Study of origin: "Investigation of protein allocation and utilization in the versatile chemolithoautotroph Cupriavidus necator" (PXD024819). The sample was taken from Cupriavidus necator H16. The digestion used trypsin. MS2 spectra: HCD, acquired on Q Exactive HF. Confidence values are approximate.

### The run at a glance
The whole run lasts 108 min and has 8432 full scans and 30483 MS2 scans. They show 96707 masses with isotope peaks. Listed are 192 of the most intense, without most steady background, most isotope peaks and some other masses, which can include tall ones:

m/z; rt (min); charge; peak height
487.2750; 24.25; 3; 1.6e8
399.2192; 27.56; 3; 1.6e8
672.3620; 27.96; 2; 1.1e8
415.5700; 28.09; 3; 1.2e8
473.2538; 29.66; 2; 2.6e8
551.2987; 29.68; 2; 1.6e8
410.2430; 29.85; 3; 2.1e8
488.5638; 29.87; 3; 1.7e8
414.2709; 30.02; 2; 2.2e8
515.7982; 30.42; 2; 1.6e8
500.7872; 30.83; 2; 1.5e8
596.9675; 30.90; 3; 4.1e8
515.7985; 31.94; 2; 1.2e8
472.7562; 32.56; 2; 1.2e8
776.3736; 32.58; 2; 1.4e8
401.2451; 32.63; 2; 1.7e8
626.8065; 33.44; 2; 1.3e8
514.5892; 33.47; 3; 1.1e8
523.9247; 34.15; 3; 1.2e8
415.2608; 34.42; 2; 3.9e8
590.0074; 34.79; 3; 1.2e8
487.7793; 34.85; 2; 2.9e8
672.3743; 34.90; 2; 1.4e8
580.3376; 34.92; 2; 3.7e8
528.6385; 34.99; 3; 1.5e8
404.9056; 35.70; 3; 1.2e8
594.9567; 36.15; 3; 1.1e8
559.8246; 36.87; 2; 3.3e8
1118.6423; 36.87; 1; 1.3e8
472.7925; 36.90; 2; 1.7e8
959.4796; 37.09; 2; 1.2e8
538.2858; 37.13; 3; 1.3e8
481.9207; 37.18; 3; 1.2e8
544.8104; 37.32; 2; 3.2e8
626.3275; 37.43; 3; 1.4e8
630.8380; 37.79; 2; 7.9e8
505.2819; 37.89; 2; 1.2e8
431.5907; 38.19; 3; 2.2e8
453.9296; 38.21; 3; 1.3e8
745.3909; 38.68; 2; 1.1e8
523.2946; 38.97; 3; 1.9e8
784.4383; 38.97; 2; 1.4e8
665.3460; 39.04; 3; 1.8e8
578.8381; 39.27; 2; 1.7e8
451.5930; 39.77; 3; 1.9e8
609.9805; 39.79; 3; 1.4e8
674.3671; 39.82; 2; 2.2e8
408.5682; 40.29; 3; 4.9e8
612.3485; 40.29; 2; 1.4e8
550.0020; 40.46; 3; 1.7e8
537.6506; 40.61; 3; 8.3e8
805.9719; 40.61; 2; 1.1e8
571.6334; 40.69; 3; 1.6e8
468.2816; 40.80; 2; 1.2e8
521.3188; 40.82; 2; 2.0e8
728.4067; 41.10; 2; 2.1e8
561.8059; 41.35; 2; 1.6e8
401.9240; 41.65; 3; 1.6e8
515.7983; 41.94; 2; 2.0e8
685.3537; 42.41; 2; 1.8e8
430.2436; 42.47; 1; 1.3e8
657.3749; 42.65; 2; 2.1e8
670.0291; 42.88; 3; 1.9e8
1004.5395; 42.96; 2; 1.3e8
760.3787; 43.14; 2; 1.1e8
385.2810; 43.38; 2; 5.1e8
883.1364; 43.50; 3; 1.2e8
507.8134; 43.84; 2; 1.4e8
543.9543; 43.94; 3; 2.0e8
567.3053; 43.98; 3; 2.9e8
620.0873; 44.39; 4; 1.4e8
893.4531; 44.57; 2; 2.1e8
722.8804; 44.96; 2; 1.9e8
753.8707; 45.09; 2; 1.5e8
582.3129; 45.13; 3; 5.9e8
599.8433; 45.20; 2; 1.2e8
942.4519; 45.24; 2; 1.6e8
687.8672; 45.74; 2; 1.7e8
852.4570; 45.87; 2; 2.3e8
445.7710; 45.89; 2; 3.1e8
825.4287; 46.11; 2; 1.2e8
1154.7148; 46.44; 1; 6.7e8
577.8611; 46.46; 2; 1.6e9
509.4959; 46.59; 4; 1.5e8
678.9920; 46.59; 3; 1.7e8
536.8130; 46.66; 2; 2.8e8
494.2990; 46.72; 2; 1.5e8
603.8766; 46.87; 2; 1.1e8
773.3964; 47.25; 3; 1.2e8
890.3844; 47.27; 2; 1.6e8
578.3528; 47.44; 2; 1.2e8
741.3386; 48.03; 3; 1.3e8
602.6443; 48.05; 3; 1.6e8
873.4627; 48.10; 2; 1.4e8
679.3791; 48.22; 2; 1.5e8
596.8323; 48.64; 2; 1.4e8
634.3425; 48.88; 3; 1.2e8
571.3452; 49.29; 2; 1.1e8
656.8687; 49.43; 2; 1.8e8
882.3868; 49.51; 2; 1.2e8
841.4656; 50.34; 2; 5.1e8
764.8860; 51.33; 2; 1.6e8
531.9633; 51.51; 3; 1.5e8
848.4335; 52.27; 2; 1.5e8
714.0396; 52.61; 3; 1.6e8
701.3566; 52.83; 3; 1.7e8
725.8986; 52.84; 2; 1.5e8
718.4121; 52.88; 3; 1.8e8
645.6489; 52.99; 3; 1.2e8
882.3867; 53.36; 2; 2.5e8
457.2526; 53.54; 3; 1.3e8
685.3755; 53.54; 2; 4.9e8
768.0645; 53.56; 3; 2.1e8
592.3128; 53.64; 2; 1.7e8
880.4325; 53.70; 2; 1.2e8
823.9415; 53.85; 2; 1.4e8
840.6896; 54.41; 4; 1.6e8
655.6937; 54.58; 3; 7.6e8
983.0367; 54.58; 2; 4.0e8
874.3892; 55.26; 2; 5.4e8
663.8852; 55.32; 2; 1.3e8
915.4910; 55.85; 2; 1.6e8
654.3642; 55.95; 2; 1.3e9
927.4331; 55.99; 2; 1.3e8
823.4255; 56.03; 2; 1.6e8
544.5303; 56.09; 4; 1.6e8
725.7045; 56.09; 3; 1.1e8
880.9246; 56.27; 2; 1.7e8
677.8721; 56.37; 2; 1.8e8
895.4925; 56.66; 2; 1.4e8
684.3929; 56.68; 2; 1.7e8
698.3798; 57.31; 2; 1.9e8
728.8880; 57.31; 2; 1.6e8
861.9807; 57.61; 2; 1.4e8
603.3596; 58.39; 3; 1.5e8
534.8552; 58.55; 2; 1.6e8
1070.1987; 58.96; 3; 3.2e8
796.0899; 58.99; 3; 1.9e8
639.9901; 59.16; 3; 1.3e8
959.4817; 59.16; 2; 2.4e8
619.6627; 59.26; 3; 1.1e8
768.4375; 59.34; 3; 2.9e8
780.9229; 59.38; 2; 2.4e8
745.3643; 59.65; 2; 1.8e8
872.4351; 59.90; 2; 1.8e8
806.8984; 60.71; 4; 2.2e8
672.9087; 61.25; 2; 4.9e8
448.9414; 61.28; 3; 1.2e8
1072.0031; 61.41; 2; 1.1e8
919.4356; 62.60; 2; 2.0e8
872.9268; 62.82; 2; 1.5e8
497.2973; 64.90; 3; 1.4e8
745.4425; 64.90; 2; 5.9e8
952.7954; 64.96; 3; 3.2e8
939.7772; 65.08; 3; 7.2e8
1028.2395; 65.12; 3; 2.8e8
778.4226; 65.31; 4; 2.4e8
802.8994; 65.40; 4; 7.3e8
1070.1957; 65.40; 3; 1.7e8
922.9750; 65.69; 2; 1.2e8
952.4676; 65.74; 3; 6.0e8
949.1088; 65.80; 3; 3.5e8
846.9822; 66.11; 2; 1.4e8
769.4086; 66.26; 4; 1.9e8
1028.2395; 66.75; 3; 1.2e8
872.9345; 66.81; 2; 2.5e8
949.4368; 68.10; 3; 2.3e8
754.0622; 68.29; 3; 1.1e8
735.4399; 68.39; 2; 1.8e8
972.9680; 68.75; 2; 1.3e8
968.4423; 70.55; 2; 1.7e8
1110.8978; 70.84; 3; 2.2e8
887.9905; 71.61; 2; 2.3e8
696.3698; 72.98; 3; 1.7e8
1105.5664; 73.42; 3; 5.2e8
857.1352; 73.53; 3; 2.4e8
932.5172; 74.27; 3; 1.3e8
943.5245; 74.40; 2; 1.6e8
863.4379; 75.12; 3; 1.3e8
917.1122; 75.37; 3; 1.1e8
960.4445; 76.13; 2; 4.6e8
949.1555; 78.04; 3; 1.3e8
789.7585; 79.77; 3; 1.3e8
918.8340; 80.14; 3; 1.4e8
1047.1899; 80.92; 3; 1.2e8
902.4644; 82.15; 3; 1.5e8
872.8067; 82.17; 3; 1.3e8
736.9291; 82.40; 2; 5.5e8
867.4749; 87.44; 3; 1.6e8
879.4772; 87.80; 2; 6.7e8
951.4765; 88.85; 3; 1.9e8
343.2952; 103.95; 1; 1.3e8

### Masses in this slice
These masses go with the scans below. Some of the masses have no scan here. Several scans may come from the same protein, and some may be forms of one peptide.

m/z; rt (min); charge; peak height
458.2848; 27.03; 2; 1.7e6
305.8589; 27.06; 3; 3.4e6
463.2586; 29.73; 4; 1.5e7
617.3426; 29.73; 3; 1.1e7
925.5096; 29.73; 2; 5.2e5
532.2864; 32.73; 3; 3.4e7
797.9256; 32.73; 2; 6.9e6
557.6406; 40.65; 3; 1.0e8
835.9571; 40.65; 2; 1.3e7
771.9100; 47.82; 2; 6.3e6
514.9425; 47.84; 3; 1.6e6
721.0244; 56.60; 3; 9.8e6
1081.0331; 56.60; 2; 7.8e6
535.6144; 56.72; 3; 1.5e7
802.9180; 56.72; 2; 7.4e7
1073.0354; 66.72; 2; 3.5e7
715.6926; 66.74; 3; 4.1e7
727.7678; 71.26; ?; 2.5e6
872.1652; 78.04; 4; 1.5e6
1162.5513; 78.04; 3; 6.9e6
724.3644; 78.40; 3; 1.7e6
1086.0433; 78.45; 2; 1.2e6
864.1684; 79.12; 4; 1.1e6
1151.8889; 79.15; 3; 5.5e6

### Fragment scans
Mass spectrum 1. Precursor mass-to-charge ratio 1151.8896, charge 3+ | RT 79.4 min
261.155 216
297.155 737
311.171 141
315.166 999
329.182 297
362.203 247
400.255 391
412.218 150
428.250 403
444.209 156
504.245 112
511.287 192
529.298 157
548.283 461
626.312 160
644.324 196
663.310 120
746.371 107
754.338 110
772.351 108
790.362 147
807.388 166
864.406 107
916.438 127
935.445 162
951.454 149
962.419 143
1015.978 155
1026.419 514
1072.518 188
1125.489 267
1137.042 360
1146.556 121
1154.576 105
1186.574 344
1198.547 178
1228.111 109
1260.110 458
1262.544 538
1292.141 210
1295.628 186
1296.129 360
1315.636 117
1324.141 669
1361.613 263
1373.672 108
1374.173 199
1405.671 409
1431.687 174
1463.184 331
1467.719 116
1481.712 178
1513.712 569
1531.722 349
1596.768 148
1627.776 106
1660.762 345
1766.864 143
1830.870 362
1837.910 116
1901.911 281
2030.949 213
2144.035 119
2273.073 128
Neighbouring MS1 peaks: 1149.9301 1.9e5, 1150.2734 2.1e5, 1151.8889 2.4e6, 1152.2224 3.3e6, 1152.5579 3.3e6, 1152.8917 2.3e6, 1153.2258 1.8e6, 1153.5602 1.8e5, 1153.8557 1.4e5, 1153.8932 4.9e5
Ions assigned:
261.155 y2 +NK
362.203 y3 +T
548.283 y4 +W
663.310 y5 +D
1026.419 y8 +SEM[Oxidation]
1125.489 y9 +V
1262.544 y10 +H
1361.613 y11 +V
1531.722 y13 +GL
1660.762 y14 +E
1830.870 y16 +GI
1901.911 y17 +A
951.454 y17(2+)
2030.949 y18 +E
1015.978 y18(2+)
2144.035 y19 +I
1072.518 y19(2+)
2273.073 y20 +E
1137.042 y20(2+)
1186.574 y21(2+) +V
1260.110 y22(2+) +F
1295.628 y23(2+) +A
1324.141 y24(2+) +G
1405.671 y25(2+) +Y
1463.184 y26(2+) +D
1513.712 y27(2+) +T
315.166 b3 +VTN
428.250 b4 +L
529.298 b5 +T
644.324 b6 +D
807.388 b7 +Y
864.406 b8 +G
935.445 b9 +A
962.419 y8-64
1198.547 y10-64
1467.719 y13-64
1596.768 y14-64
1766.864 y16-64
1837.910 y17-64
1154.576 y21-64(2+)
1228.111 y22-64(2+)
1292.141 y24-64(2+)
1315.636 y24-17(2+)
1373.672 y25-64(2+)
1481.712 y27-64(2+)
297.155 b3-18
511.287 b5-18
626.312 b6-18
790.362 b7-17
400.255 a4
311.171 int(TNL-18)
329.182 int(TNL)
444.209 int(NLTD)
1296.129 y23(2+) M+1
1374.173 y25-64(2+) M+1
Proposed sequence: VTNLTDYGAFVEIEAGIEGLVHVSEM[Oxidation]DWTNK
Confidence in the match: 0.99
Source protein: 30S ribosomal protein S1 (rpsA, Q0KDH6)

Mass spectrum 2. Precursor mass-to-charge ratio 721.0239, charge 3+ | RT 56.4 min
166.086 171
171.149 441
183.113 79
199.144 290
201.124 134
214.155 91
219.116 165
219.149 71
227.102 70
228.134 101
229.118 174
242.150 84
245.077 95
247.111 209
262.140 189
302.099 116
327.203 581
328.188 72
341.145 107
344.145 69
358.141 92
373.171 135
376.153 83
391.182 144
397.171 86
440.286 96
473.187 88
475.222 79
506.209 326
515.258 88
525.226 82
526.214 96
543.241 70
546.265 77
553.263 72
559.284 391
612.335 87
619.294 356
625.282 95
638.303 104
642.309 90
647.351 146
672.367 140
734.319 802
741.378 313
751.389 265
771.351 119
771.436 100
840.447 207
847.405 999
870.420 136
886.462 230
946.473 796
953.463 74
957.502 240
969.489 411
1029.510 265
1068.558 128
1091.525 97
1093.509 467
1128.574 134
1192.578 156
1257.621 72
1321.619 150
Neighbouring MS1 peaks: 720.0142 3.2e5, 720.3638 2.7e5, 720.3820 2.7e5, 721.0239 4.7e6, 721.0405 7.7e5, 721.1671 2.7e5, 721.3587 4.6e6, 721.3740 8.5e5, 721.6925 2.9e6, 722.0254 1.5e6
Ions assigned:
262.140 y2 +DK
391.182 y3 +E
506.209 y4 +D
619.294 y5 +I
734.319 y6 +D
847.405 y7 +L
946.473 y8 +V
1093.509 y9 +M[Oxidation]
1192.578 y10 +V
1321.619 y11 +E
199.144 b2 +VV
327.203 b3 +Q
440.286 b4 +L
612.335 b6 +GD
741.378 b7 +E
840.447 b8 +V
969.489 b9 +E
1068.558 b10 +V
373.171 y3-18
1029.510 y9-64
1128.574 y10-64
1257.621 y11-64
171.149 a2
201.124 int(EV-28)
214.155 int(QL-28)
219.116 int(VM[Oxidation]-28)
228.134 int(VQ)
229.118 int(EV)
242.150 int(QL)
245.077 int(DE)
247.111 int(VM[Oxidation])
302.099 int(GDE)
328.188 int(VEV)
344.145 int(DEV)
358.141 int(EVM[Oxidation]-18)
376.153 int(EVM[Oxidation])
473.187 int(DEVE)
475.222 int(VEVM[Oxidation])
Proposed sequence: VVQLGDEVEVM[Oxidation]VLDIDEDK
Confidence in the match: 0.99
Source protein: 30S ribosomal protein S1 (rpsA, Q0KDH6)

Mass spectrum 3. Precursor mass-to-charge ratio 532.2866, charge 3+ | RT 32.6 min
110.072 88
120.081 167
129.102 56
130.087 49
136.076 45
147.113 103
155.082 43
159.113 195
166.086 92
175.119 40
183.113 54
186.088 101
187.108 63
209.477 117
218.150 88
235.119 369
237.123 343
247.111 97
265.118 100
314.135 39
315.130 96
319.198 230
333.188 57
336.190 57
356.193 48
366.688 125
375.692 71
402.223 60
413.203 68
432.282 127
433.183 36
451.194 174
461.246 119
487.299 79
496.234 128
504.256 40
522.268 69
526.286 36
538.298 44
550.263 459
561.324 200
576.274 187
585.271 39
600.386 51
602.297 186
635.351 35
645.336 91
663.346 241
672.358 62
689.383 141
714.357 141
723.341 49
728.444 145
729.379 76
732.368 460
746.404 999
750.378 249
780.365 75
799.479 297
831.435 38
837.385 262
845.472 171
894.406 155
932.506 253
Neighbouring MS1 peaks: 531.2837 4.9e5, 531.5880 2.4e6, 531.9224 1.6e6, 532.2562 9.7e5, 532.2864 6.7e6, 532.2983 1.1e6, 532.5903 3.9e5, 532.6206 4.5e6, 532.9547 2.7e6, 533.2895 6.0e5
Ions assigned:
147.113 y1 +K
218.150 y2 +A
319.198 y3 +T
432.282 y4 +I
561.324 y5 +E
689.383 y6 +Q
746.404 y7 +G
845.472 y8 +V
932.506 y9 +S
235.119 b2 +HP
451.194 b4 +SE
550.263 b5 +V
663.346 b6 +L
750.378 b7 +S
375.692 b7(2+)
129.102 y1-18
130.087 y1-17
672.358 y6-17
336.190 y6-18(2+)
729.379 y7-17
433.183 b4-18
645.336 b6-18
732.368 b7-18
366.688 b7-18(2+)
831.435 b8-18
522.268 a5
635.351 a6
526.286 parent-18(3+)
159.113 int(SV-28)
186.088 int(GQ)
187.108 int(SV)
314.135 int(PSE)
315.130 int(GQE)
413.203 int(PSEV)
110.072 Imm-H
Proposed sequence: HPSEVLSVGQEITAK
Confidence in the match: 0.99
Source protein: 30S ribosomal protein S1 (rpsA, Q0KDH6)

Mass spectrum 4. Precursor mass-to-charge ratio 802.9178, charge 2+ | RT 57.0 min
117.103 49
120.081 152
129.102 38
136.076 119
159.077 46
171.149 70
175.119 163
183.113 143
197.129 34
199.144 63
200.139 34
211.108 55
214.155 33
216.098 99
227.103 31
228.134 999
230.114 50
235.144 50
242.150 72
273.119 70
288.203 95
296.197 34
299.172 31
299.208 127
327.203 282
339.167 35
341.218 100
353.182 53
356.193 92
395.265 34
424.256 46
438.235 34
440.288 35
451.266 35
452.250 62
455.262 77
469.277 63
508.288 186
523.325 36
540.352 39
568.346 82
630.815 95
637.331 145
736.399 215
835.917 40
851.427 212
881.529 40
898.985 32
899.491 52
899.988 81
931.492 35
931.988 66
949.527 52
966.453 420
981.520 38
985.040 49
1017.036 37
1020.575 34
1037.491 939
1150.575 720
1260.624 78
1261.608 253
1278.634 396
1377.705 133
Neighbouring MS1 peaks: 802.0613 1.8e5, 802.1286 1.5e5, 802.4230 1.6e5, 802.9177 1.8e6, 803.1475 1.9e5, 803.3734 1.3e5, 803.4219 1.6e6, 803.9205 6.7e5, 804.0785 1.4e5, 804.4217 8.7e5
Ions assigned:
175.119 y1 +R
288.203 y2 +L
451.266 y3 +Y
508.288 y4 +G
637.331 y5 +E
736.399 y6 +V
851.427 y7 +D
966.453 y8 +D
1037.491 y9 +A
1150.575 y10 +L
1278.634 y11 +Q
1377.705 y12 +V
228.134 b3 +GAV
327.203 b4 +V
455.262 b5 +Q
568.346 b6 +L
1260.624 y11-18
1261.608 y11-17
630.815 y11-18(2+)
438.235 b5-17
200.139 a3
299.208 a4
540.352 a6
171.149 int(VV-28)
199.144 int(VV)
214.155 int(QL-28)
242.150 int(QL)
341.218 int(VQL)
440.288 int(VVQL)
136.076 Imm-Y
Proposed sequence: GAVVQLADDVEGYLR
Confidence in the match: 0.99
Source protein: 30S ribosomal protein S1 (rpsA, Q0KDH6)

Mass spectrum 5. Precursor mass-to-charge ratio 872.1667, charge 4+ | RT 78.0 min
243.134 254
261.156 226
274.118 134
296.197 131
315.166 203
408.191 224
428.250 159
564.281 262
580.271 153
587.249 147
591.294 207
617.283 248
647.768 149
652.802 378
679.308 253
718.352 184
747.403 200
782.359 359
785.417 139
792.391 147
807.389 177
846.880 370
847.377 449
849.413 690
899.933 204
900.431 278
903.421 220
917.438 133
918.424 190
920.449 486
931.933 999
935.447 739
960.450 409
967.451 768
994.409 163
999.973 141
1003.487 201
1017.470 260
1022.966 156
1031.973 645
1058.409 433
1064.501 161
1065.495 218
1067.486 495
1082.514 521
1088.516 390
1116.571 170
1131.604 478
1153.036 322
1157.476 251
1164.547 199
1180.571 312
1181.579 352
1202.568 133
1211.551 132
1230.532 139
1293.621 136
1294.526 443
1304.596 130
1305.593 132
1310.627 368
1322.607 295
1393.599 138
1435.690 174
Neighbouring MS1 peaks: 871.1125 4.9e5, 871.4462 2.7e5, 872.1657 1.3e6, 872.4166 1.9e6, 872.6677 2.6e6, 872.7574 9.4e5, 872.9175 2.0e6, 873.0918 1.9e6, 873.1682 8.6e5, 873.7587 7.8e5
Compared with scan 1, the neutral mass is about 31.99 Da heavier. The peaks in common include that scan's b3, b4, b7, b9 and y2. Shifted by that mass: that scan's y4 to 580.271, y8 to 1058.409, y9 to 1157.476, y10 to 1294.526, y11 to 1393.599.
Ions assigned:
261.156 y2 +NK
580.271 y4 +W[Dioxidation]T
1058.409 y8
1157.476 y9 +V
1294.526 y10 +H
647.768 y10(2+)
1393.599 y11 +V
782.359 y13(2+) +GL
846.880 y14(2+) +E
903.421 y15(2+) +I
931.933 y16(2+) +G
967.451 y17(2+) +A
1031.973 y18(2+) +E
1088.516 y19(2+) +I
1153.036 y20(2+) +E
1202.568 y21(2+) +V
315.166 b3 +VTN
428.250 b4 +L
807.389 b7 +TDY
935.447 b9 +GA
1082.514 b10 +F
1181.579 b11 +V
1310.627 b12 +E
994.409 y8-64
1230.532 y10-64
899.933 y16-64(2+)
999.973 y18-64(2+)
1022.966 y18-18(2+)
847.377 b8-17
917.438 b9-18
918.424 b9-17
1064.501 b10-18
1065.495 b10-17
1164.547 b11-17
243.134 int(EI)
900.431 y16-64(2+) M+1
Proposed sequence: VTNLTDYGAFVEIEAGIEGLVHVSEM[Oxidation]DW[Dioxidation]TNK
Confidence in the match: 0.85
Source protein: 30S ribosomal protein S1 (rpsA, Q0KDH6)

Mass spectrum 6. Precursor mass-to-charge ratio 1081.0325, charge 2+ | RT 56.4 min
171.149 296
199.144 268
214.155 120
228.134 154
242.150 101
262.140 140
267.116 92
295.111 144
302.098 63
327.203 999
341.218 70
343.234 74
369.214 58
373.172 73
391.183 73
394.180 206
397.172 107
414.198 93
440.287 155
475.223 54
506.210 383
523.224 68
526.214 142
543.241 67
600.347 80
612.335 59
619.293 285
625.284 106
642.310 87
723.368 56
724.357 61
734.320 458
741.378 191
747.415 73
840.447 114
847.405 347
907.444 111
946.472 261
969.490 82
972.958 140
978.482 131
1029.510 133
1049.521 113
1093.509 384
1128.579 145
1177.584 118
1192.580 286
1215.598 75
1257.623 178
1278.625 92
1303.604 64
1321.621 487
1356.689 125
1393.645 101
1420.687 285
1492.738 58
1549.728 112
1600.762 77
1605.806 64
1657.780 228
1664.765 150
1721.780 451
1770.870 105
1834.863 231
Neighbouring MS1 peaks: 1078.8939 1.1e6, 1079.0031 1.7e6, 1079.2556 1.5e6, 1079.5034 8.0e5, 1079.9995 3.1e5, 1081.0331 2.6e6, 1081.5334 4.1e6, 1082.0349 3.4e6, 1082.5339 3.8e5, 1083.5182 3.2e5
Same neutral mass as scan 2, in a different charge state and at about the same time. The peaks in common include scan 2's y4, y5, y6, y7, y8, y9, y10 and y11.
Ions assigned:
262.140 y2 +DK
391.183 y3 +E
506.210 y4 +D
619.293 y5 +I
734.320 y6 +D
847.405 y7 +L
946.472 y8 +V
1093.509 y9 +M[Oxidation]
1192.580 y10 +V
1321.621 y11 +E
1420.687 y12 +V
1549.728 y13 +E
1664.765 y14 +D
1721.780 y15 +G
1834.863 y16 +L
199.144 b2 +VV
327.203 b3 +Q
440.287 b4 +L
612.335 b6 +GD
741.378 b7 +E
840.447 b8 +V
969.490 b9 +E
1215.598 b11 +VM[Oxidation]
1770.870 b16
373.172 y3-18
1029.510 y9-64
1128.579 y10-64
1257.623 y11-64
1303.604 y11-18
1356.689 y12-64
1600.762 y14-64
1657.780 y15-64
972.958 y17-18(2+)
723.368 b7-18
724.357 b7-17
171.149 a2
214.155 int(QL-28)
228.134 int(VQ)
242.150 int(QL)
302.098 int(GDE)
341.218 int(VQL)
414.198 int(QLGD)
475.223 int(VEVM[Oxidation])
Proposed sequence: VVQLGDEVEVM[Oxidation]VLDIDEDK
Confidence in the match: 0.99
Source protein: 30S ribosomal protein S1 (rpsA, Q0KDH6)

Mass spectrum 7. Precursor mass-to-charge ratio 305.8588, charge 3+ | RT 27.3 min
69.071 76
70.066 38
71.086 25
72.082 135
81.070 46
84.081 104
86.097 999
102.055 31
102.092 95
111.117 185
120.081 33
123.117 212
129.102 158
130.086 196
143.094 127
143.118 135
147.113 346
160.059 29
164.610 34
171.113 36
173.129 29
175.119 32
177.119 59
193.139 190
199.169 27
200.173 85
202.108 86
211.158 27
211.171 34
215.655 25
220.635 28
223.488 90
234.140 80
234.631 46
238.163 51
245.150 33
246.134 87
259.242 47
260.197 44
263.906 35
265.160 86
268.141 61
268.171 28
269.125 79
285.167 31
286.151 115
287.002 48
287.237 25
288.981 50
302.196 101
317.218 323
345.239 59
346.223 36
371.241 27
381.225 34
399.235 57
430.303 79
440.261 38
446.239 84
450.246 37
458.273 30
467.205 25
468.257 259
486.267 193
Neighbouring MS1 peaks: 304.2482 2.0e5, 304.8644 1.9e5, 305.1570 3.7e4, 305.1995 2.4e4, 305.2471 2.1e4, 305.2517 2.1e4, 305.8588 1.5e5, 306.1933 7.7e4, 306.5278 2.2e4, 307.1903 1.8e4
Ions assigned:
147.113 y1 +K
260.197 y2 +I
317.218 y3 +G
430.303 y4 +L
215.655 y4(2+)
286.151 b2 +ER
399.235 b3 +I
486.267 b4 +S
129.102 y1-18
130.086 y1-17
268.141 b2-18
269.125 b2-17
381.225 b3-18
468.257 b4-18
234.631 b4-18(2+)
102.055 a1
371.241 a3
458.273 a4
143.118 int(LG-28)
171.113 int(LG)
84.081 Imm-K-17
86.097 Imm-L/I
Proposed sequence: ERISLGIK
Confidence in the match: 0.99
Source protein: 30S ribosomal protein S1 (rpsA, Q0KDH6)

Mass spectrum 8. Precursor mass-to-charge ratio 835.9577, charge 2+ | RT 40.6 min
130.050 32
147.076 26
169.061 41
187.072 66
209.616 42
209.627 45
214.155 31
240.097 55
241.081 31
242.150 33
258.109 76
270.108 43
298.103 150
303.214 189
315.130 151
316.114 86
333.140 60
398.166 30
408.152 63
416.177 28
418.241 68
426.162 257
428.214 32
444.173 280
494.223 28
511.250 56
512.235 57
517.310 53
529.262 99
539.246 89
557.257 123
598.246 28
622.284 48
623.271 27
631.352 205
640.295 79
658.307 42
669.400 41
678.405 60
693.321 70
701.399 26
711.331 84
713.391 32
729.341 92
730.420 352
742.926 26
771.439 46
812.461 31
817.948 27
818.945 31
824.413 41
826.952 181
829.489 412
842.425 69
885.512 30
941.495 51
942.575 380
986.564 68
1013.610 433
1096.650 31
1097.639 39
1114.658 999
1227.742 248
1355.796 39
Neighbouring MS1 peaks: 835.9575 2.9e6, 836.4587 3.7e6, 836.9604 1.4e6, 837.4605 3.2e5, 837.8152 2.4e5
Ions assigned:
303.214 y2 +RK
418.241 y3 +D
517.310 y4 +V
631.352 y5 +N
730.420 y6 +V
829.489 y7 +V
942.575 y8 +L
1013.610 y9 +A
1114.658 y10 +T
1227.742 y11 +I
1355.796 y12 +Q
678.405 y12(2+)
742.926 y13(2+) +E
771.439 y14(2+) +G
187.072 b2 +EG
316.114 b3 +E
444.173 b4 +Q
557.257 b5 +I
658.307 b6 +T
729.341 b7 +A
842.425 b8 +L
941.495 b9 +V
713.391 y6-17
812.461 y7-17
1096.650 y10-18
1097.639 y10-17
669.400 y12-18(2+)
169.061 b2-18
298.103 b3-18
426.162 b4-18
539.246 b5-18
640.295 b6-18
711.331 b7-18
824.413 b8-18
416.177 a4
529.262 a5
826.952 parent-18(2+)
214.155 int(QI-28)
240.097 int(EQ-18)
242.150 int(QI)
258.109 int(EQ)
315.130 int(GEQ)
428.214 int(GEQI)
Proposed sequence: EGEQITALVVNVDRK
Confidence in the match: 0.99
Source protein: 30S ribosomal protein S1 (rpsA, Q0KDH6)

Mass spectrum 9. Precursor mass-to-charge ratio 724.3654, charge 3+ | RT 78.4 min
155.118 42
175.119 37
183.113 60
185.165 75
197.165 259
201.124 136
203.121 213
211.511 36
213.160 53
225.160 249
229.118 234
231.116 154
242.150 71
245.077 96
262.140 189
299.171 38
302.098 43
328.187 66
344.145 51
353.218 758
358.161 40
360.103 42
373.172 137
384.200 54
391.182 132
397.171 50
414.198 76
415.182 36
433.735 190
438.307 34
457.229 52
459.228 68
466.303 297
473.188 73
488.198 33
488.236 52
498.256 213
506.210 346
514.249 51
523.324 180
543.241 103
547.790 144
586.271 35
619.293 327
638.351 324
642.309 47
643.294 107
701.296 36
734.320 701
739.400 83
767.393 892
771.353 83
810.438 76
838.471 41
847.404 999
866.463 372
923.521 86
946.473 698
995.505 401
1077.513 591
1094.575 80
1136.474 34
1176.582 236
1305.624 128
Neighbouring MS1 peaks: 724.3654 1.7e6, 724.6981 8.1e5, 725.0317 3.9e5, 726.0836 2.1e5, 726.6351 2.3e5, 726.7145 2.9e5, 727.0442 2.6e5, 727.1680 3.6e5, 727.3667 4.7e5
Relative to scan 6, this peptide measures about 10.02 Da heavier. Shared peaks include that scan's y2, y3, y4, y5, y6, y7 and y8.
Ions assigned:
262.140 y2 +DK
391.182 y3 +E
506.210 y4 +D
619.293 y5 +I
734.320 y6 +D
847.404 y7 +L
946.473 y8 +V
1077.513 y9 +M
1176.582 y10 +V
1305.624 y11 +E
225.160 b2 +[Delta:H(2)C(2)]-VV
353.218 b3 +Q
466.303 b4 +L
523.324 b5 +G
638.351 b6 +D
767.393 b7 +E
866.463 b8 +V
995.505 b9 +E
1094.575 b10 +V
373.172 y3-18
488.198 y4-18
197.165 a2
438.307 a4
739.400 a7
838.471 a8
185.165 int(VL-28)
201.124 int(EV-28)
203.121 int(VM-28)
213.160 int(VL)
229.118 int(EV)
231.116 int(VM)
242.150 int(QL)
245.077 int(DE)
299.171 int(QLG)
302.098 int(GDE)
328.187 int(VEV)
344.145 int(DEV)
358.161 int(EVE)
360.103 int(DED)
414.198 int(QLGD)
415.182 int(LGDE)
457.229 int(EVEV)
459.228 int(VEVM)
473.188 int(DEVE)
Proposed sequence: [Delta:H(2)C(2)]-VVQLGDEVEVMVLDIDEDK
Confidence in the match: 0.90
Source protein: 30S ribosomal protein S1 (rpsA, Q0KDH6)

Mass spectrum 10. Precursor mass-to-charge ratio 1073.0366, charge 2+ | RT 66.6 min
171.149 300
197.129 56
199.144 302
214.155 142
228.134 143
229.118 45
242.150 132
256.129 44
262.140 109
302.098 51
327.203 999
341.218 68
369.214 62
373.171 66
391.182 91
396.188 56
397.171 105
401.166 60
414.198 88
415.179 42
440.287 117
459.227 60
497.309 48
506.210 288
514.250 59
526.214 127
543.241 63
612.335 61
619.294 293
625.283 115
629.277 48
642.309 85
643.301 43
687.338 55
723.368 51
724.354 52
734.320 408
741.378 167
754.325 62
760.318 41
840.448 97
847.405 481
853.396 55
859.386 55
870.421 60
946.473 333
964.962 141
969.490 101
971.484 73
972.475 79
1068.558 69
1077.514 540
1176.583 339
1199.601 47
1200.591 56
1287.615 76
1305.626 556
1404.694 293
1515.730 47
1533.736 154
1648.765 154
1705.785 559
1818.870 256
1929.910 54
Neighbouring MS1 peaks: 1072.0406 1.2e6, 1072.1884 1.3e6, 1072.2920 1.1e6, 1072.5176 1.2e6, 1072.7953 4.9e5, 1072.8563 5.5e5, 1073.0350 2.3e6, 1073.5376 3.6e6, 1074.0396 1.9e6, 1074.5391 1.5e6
Relative to scan 2, this peptide measures about 15.99 Da lighter. Recurring here: that scan's b10, y2, y3, y4, y5, y6, y7 and y8. Shifted by that mass: that scan's y9 to 1077.514, y10 to 1176.583, y11 to 1305.626.
Ions assigned:
262.140 y2 +DK
391.182 y3 +E
506.210 y4 +D
619.294 y5 +I
734.320 y6 +D
847.405 y7 +L
946.473 y8 +V
1077.514 y9 +M
1176.583 y10 +V
1305.626 y11 +E
1404.694 y12 +V
1533.736 y13 +E
1648.765 y14 +D
1705.785 y15 +G
853.396 y15(2+)
1818.870 y16 +L
199.144 b2 +VV
327.203 b3 +Q
440.287 b4 +L
497.309 b5 +G
612.335 b6 +D
741.378 b7 +E
840.448 b8 +V
969.490 b9 +E
1068.558 b10 +V
1199.601 b11 +M
373.171 y3-18
1287.615 y11-18
1515.730 y13-18
1929.910 y17-17
964.962 y17-18(2+)
723.368 b7-18
724.354 b7-17
171.149 a2
214.155 int(QL-28)
228.134 int(VQ)
229.118 int(EV)
242.150 int(QL)
302.098 int(GDE)
341.218 int(VQL)
401.166 int(GDEV)
414.198 int(QLGD)
459.227 int(VEVM)
Proposed sequence: VVQLGDEVEVMVLDIDEDK
Confidence in the match: 0.99
Source protein: 30S ribosomal protein S1 (rpsA, Q0KDH6)

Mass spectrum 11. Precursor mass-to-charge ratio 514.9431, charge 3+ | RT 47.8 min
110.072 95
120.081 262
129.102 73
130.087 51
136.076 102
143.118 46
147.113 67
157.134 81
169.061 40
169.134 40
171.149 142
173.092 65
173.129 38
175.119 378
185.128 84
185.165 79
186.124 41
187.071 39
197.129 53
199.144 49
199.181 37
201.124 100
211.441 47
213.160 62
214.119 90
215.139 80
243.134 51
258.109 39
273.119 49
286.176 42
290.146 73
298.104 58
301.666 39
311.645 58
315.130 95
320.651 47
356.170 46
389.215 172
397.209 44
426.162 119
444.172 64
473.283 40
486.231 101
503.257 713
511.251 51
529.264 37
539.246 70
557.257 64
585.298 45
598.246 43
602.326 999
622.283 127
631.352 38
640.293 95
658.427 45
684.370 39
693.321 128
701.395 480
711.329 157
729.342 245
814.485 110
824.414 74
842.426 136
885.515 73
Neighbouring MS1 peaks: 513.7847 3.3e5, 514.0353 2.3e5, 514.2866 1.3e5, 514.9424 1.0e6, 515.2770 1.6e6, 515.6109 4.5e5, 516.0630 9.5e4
Against scan 8, this peptide measures about 128.09 Da lighter. The peaks in common include that scan's b2, b4, b5, b7 and b8. Moved by the same mass: that scan's y2 to 175.119 (y1 here), y3 to 290.146 (y2 here), y4 to 389.215 (y3 here), y5 to 503.257 (y4 here), y6 to 602.326 (y5 here).
Ions assigned:
175.119 y1 +R
290.146 y2 +D
389.215 y3 +V
503.257 y4 +N
602.326 y5 +V
301.666 y5(2+)
701.395 y6 +V
814.485 y7 +L
885.515 y8 +A
187.071 b2 +EG
444.172 b4 +EQ
557.257 b5 +I
729.342 b7 +TA
842.426 b8 +L
273.119 y2-17
486.231 y4-17
585.298 y5-17
684.370 y6-17
169.061 b2-18
298.104 b3-18
426.162 b4-18
539.246 b5-18
640.293 b6-18
711.329 b7-18
824.414 b8-18
529.264 a5
157.134 int(AL-28)
171.149 int(VV-28)
173.092 int(TA)
185.128 int(AL)
185.165 int(LV-28)
186.124 int(VN-28)
197.129 int(IT-18)
199.144 int(VV)
213.160 int(LV)
214.119 int(VN)
215.139 int(IT)
258.109 int(EQ)
286.176 int(ITA)
315.130 int(GEQ)
Proposed sequence: EGEQITALVVNVDR
Confidence in the match: 0.99
Source protein: 30S ribosomal protein S1 (rpsA, Q0KDH6)

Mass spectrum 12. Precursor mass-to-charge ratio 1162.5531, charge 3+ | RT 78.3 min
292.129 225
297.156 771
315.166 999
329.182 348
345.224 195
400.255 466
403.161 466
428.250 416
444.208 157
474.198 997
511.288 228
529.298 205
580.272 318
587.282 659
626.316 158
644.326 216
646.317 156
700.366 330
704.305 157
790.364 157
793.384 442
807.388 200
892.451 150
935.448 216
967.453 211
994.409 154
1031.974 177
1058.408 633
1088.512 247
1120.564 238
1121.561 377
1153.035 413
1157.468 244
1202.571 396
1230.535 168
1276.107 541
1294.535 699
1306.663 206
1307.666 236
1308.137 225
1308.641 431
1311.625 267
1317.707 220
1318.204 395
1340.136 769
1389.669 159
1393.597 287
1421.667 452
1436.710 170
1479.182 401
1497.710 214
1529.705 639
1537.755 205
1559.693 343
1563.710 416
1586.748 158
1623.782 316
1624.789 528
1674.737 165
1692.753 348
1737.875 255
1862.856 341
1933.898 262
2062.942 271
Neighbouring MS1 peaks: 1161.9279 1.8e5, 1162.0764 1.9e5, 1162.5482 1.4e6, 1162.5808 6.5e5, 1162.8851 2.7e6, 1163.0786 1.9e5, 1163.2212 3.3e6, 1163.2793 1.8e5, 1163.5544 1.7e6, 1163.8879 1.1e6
Same neutral mass as scan 5, at another charge and at about the same time. Recurring here: that scan's y9, y10, y11, y17(2+), y18(2+), y19(2+), y20(2+) and y21(2+).
Ions assigned:
580.272 y4
1058.408 y8
1157.468 y9 +V
1294.535 y10 +H
1393.597 y11 +V
1563.710 y13 +GL
1692.753 y14 +E
1862.856 y16 +GI
1933.898 y17 +A
967.453 y17(2+)
2062.942 y18 +E
1031.974 y18(2+)
1088.512 y19(2+) +I
1153.035 y20(2+) +E
1202.571 y21(2+) +V
1276.107 y22(2+) +F
1311.625 y23(2+) +A
1340.136 y24(2+) +G
1421.667 y25(2+) +Y
1479.182 y26(2+) +D
1529.705 y27(2+) +T
315.166 b3 +VTN
428.250 b4 +L
529.298 b5 +T
644.326 b6 +D
807.388 b7 +Y
935.448 b9 +GA
1623.782 b15
994.409 y8-64
1230.535 y10-64
1674.737 y14-18
1308.137 y24-64(2+)
1389.669 y25-64(2+)
1497.710 y27-64(2+)
297.156 b3-18
511.288 b5-18
626.316 b6-18
790.364 b7-17
400.255 a4
292.129 int(YGA)
329.182 int(TNL)
444.208 int(NLTD)
1308.641 y24-64(2+) M+1
1624.789 b15 M+1
Proposed sequence: VTNLTDYGAFVEIEAGIEGLVHVSEM[Oxidation]DW[Dioxidation]TNK
Confidence in the match: 0.85
Source protein: 30S ribosomal protein S1 (rpsA, Q0KDH6)

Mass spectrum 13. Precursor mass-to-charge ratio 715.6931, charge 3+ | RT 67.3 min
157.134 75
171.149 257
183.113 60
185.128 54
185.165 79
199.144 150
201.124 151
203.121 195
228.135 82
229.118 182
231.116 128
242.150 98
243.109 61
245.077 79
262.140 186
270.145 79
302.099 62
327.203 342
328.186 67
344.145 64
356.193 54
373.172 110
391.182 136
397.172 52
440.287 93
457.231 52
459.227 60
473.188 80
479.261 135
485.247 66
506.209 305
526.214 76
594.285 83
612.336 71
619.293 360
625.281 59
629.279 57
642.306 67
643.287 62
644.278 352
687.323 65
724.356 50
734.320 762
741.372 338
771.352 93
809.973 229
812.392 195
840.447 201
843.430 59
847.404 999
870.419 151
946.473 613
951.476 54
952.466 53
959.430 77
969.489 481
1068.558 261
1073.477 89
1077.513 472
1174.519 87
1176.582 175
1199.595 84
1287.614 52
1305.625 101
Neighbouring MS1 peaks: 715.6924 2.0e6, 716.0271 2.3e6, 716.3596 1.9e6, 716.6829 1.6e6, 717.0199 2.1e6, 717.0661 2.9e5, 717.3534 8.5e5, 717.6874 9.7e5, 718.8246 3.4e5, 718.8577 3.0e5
The same neutral mass as scan 10, in a different charge state. Shared peaks include scan 10's y4, y5, y6, y7, y8, y9, y10 and y11.
Ions assigned:
262.140 y2 +DK
391.182 y3 +E
506.209 y4 +D
619.293 y5 +I
734.320 y6 +D
847.404 y7 +L
946.473 y8 +V
1077.513 y9 +M
1176.582 y10 +V
1305.625 y11 +E
199.144 b2 +VV
327.203 b3 +Q
440.287 b4 +L
612.336 b6 +GD
741.372 b7 +E
840.447 b8 +V
969.489 b9 +E
1068.558 b10 +V
1199.595 b11 +M
373.172 y3-18
1287.614 y11-18
724.356 b7-17
951.476 b9-18
952.466 b9-17
171.149 a2
201.124 int(EV-28)
203.121 int(VM-28)
228.135 int(VQ)
229.118 int(EV)
231.116 int(VM)
242.150 int(QL)
245.077 int(DE)
302.099 int(GDE)
328.186 int(VEV)
344.145 int(DEV)
457.231 int(EVEV)
459.227 int(VEVM)
473.188 int(DEVE)
Proposed sequence: VVQLGDEVEVMVLDIDEDK
Confidence in the match: 0.99
Source protein: 30S ribosomal protein S1 (rpsA, Q0KDH6)
Probable second peptide in the scan: SSLNQLFALTNM[Oxidation]AFDGFQK/3 at m/z 716.69, with y4 479.261, y5 594.285, y7 812.392, y8 959.430, y9 1073.477, y10 1174.519

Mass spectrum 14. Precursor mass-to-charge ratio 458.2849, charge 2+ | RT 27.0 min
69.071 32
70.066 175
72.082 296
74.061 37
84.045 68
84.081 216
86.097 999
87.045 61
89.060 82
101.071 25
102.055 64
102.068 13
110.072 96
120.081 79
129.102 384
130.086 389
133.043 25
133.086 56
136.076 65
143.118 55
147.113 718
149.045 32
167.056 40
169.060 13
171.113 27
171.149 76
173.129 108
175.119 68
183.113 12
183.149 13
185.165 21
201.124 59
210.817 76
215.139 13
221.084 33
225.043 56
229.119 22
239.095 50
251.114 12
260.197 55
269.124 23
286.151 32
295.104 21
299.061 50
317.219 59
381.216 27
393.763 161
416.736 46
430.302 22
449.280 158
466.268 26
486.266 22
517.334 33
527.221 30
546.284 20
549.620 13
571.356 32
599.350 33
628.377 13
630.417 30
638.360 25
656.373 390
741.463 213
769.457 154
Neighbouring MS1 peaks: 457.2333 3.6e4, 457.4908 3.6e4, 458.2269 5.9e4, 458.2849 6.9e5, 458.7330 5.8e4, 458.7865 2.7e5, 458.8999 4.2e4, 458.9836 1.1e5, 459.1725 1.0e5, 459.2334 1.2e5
Same neutral mass as scan 7, at another charge and at about the same time. Recurring here: scan 7's b2, b4, y1, y2, y3 and y4.
Ions assigned:
147.113 y1 +K
260.197 y2 +I
317.219 y3 +G
430.302 y4 +L
517.334 y5 +S
630.417 y6 +I
393.763 y7(2+) +R
286.151 b2 +ER
486.266 b4 +IS
599.350 b5 +L
656.373 b6 +G
769.457 b7 +I
129.102 y1-18
130.086 y1-17
269.124 b2-17
638.360 b6-18
102.055 a1
571.356 a5
628.377 a6
741.463 a7
449.280 parent-18(2+)
143.118 int(LG-28)
171.113 int(LG)
173.129 int(IS-28)
183.113 int(IS-18)
201.124 int(IS)
84.045 Imm-E-18
84.081 Imm-K-17
86.097 Imm-L/I
Proposed sequence: ERISLGIK
Confidence in the match: 0.99
Source protein: 30S ribosomal protein S1 (rpsA, Q0KDH6)

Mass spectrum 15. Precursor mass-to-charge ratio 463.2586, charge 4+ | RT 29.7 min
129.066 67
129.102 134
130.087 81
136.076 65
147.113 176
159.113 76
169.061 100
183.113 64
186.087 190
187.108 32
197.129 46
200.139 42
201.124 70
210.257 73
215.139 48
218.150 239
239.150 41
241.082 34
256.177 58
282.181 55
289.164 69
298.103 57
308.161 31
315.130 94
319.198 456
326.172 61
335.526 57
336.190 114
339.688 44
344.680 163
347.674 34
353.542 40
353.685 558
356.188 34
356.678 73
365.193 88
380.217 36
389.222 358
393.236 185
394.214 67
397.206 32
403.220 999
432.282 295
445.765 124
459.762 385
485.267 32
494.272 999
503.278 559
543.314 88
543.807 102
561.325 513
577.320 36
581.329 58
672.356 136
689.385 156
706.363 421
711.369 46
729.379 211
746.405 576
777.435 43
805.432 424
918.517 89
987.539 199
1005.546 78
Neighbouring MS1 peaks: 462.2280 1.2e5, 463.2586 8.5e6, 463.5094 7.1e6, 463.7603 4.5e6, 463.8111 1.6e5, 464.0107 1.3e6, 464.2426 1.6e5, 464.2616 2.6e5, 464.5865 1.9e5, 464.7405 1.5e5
Against scan 3, the neutral mass is about 255.17 Da heavier. Recurring here: that scan's y1, y2, y3, y4, y5, y6 and y7. Shifted by that mass, divided by the ion's charge: scan 3's b4 to 706.363 (b6 here), b5 to 805.432 (b7 here), b6 to 918.517 (b8 here), b7 to 1005.546 (b9 here), b7(2+) to 503.278 (b9(2+) here).
Ions assigned:
147.113 y1 +K
218.150 y2 +A
319.198 y3 +T
432.282 y4 +I
561.325 y5 +E
689.385 y6 +Q
746.405 y7 +G
256.177 b2 +VR
393.236 b3 +H
577.320 b5 +PS
289.164 b5(2+)
706.363 b6 +E
353.685 b6(2+)
805.432 b7 +V
403.220 b7(2+)
918.517 b8 +L
459.762 b8(2+)
1005.546 b9 +S
503.278 b9(2+)
129.102 y1-18
130.087 y1-17
200.139 y2-18
201.124 y2-17
543.314 y5-18
672.356 y6-17
336.190 y6-18(2+)
729.379 y7-17
365.193 y7-17(2+)
239.150 b2-17
344.680 b6-18(2+)
394.214 b7-18(2+)
987.539 b9-18
494.272 b9-18(2+)
543.807 b10-18(2+)
777.435 a7
159.113 int(SV-28)
186.087 int(GQ)
187.108 int(SV)
197.129 int(IT-18)
215.139 int(IT)
315.130 int(GQE)
Proposed sequence: VRHPSEVLSVGQEITAK
Confidence in the match: 0.99
Source protein: 30S ribosomal protein S1 (rpsA, Q0KDH6)

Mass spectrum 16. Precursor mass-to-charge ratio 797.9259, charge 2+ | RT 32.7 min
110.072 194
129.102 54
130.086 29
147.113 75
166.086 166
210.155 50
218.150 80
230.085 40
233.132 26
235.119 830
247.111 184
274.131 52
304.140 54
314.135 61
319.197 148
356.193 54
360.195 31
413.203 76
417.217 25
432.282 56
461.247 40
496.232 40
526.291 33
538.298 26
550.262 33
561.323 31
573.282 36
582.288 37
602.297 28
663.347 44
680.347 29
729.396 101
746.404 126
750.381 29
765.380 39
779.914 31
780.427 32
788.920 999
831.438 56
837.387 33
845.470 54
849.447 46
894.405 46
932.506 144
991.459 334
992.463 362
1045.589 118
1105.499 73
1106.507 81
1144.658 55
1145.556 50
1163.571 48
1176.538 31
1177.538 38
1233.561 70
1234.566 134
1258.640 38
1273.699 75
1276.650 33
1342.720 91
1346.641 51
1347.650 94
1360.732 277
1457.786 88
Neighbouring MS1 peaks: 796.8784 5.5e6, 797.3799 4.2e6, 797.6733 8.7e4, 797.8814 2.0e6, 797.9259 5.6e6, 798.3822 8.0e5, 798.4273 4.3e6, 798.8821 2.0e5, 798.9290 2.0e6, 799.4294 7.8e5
The same neutral mass as scan 3, in a different charge state and at about the same time. Recurring here: scan 3's y1, y2, y3, y4, y5, y7, y8 and y9.
Ions assigned:
147.113 y1 +K
218.150 y2 +A
319.197 y3 +T
432.282 y4 +I
561.323 y5 +E
746.404 y7 +GQ
845.470 y8 +V
932.506 y9 +S
1045.589 y10 +L
1144.658 y11 +V
1273.699 y12 +E
1360.732 y13 +S
1457.786 y14 +P
729.396 y14(2+)
235.119 b2 +HP
550.262 b5 +SEV
663.347 b6 +L
750.381 b7 +S
849.447 b8 +V
1163.571 b11 +GQE
582.288 b11(2+)
1276.650 b12 +I
129.102 y1-18
130.086 y1-17
1342.720 y13-18
304.140 b3-18
831.438 b8-18
1145.556 b11-18
573.282 b11-18(2+)
1258.640 b12-18
680.347 b13-18(2+)
788.920 parent-18(2+)
314.135 int(PSE)
413.203 int(PSEV)
526.291 int(PSEVL)
110.072 Imm-H
Proposed sequence: HPSEVLSVGQEITAK
Confidence in the match: 0.99
Source protein: 30S ribosomal protein S1 (rpsA, Q0KDH6)
Probable second peptide in the scan: VM[Oxidation]IGANPGGGFDQTGR/2 at m/z 796.88, with b2 247.111, b3 360.195, b4 417.217, y4 461.247, b6 602.297, y8 837.387, y9 894.405, y10 991.459, y11 1105.499, y12 1176.538, y13 1233.561, y14 1346.641

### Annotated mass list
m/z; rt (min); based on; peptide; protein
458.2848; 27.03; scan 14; ERISLGIK; rpsA
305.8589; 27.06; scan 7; ERISLGIK; rpsA
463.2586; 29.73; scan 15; VRHPSEVLSVGQEITAK; rpsA
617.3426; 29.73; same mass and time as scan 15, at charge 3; VRHPSEVLSVGQEITAK; rpsA
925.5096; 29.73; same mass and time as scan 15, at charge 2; VRHPSEVLSVGQEITAK; rpsA
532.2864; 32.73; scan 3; HPSEVLSVGQEITAK; rpsA
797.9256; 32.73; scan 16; HPSEVLSVGQEITAK; rpsA
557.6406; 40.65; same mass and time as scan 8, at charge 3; EGEQITALVVNVDRK; rpsA
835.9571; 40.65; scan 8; EGEQITALVVNVDRK; rpsA
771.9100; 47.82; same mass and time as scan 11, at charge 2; EGEQITALVVNVDR; rpsA
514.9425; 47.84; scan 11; EGEQITALVVNVDR; rpsA
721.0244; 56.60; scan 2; VVQLGDEVEVM[Oxidation]VLDIDEDK; rpsA
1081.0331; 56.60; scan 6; VVQLGDEVEVM[Oxidation]VLDIDEDK; rpsA
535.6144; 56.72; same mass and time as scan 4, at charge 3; GAVVQLADDVEGYLR; rpsA
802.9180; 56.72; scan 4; GAVVQLADDVEGYLR; rpsA
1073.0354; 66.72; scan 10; VVQLGDEVEVMVLDIDEDK; rpsA
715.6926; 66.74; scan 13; VVQLGDEVEVMVLDIDEDK; rpsA
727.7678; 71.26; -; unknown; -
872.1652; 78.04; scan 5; VTNLTDYGAFVEIEAGIEGLVHVSEM[Oxidation]DW[Dioxidation]TNK; rpsA
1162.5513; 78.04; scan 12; VTNLTDYGAFVEIEAGIEGLVHVSEM[Oxidation]DW[Dioxidation]TNK; rpsA
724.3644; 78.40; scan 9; [Delta:H(2)C(2)]-VVQLGDEVEVMVLDIDEDK; rpsA
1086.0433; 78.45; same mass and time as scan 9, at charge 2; [Delta:H(2)C(2)]-VVQLGDEVEVMVLDIDEDK; rpsA
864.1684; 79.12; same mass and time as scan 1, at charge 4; VTNLTDYGAFVEIEAGIEGLVHVSEM[Oxidation]DWTNK; rpsA
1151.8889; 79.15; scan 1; VTNLTDYGAFVEIEAGIEGLVHVSEM[Oxidation]DWTNK; rpsA

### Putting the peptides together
- Scans 1, 2, 3, 4, 5, 6, 7, 8, 9, 10, 11, 12, 13, 14, 15 and 16: 8 peptides of 30S ribosomal protein S1 (rpsA, Q0KDH6). These scans cover residues 233-249, 289-319, 326-344, 432-439, 470-484 and 502-516 of its 564 residues.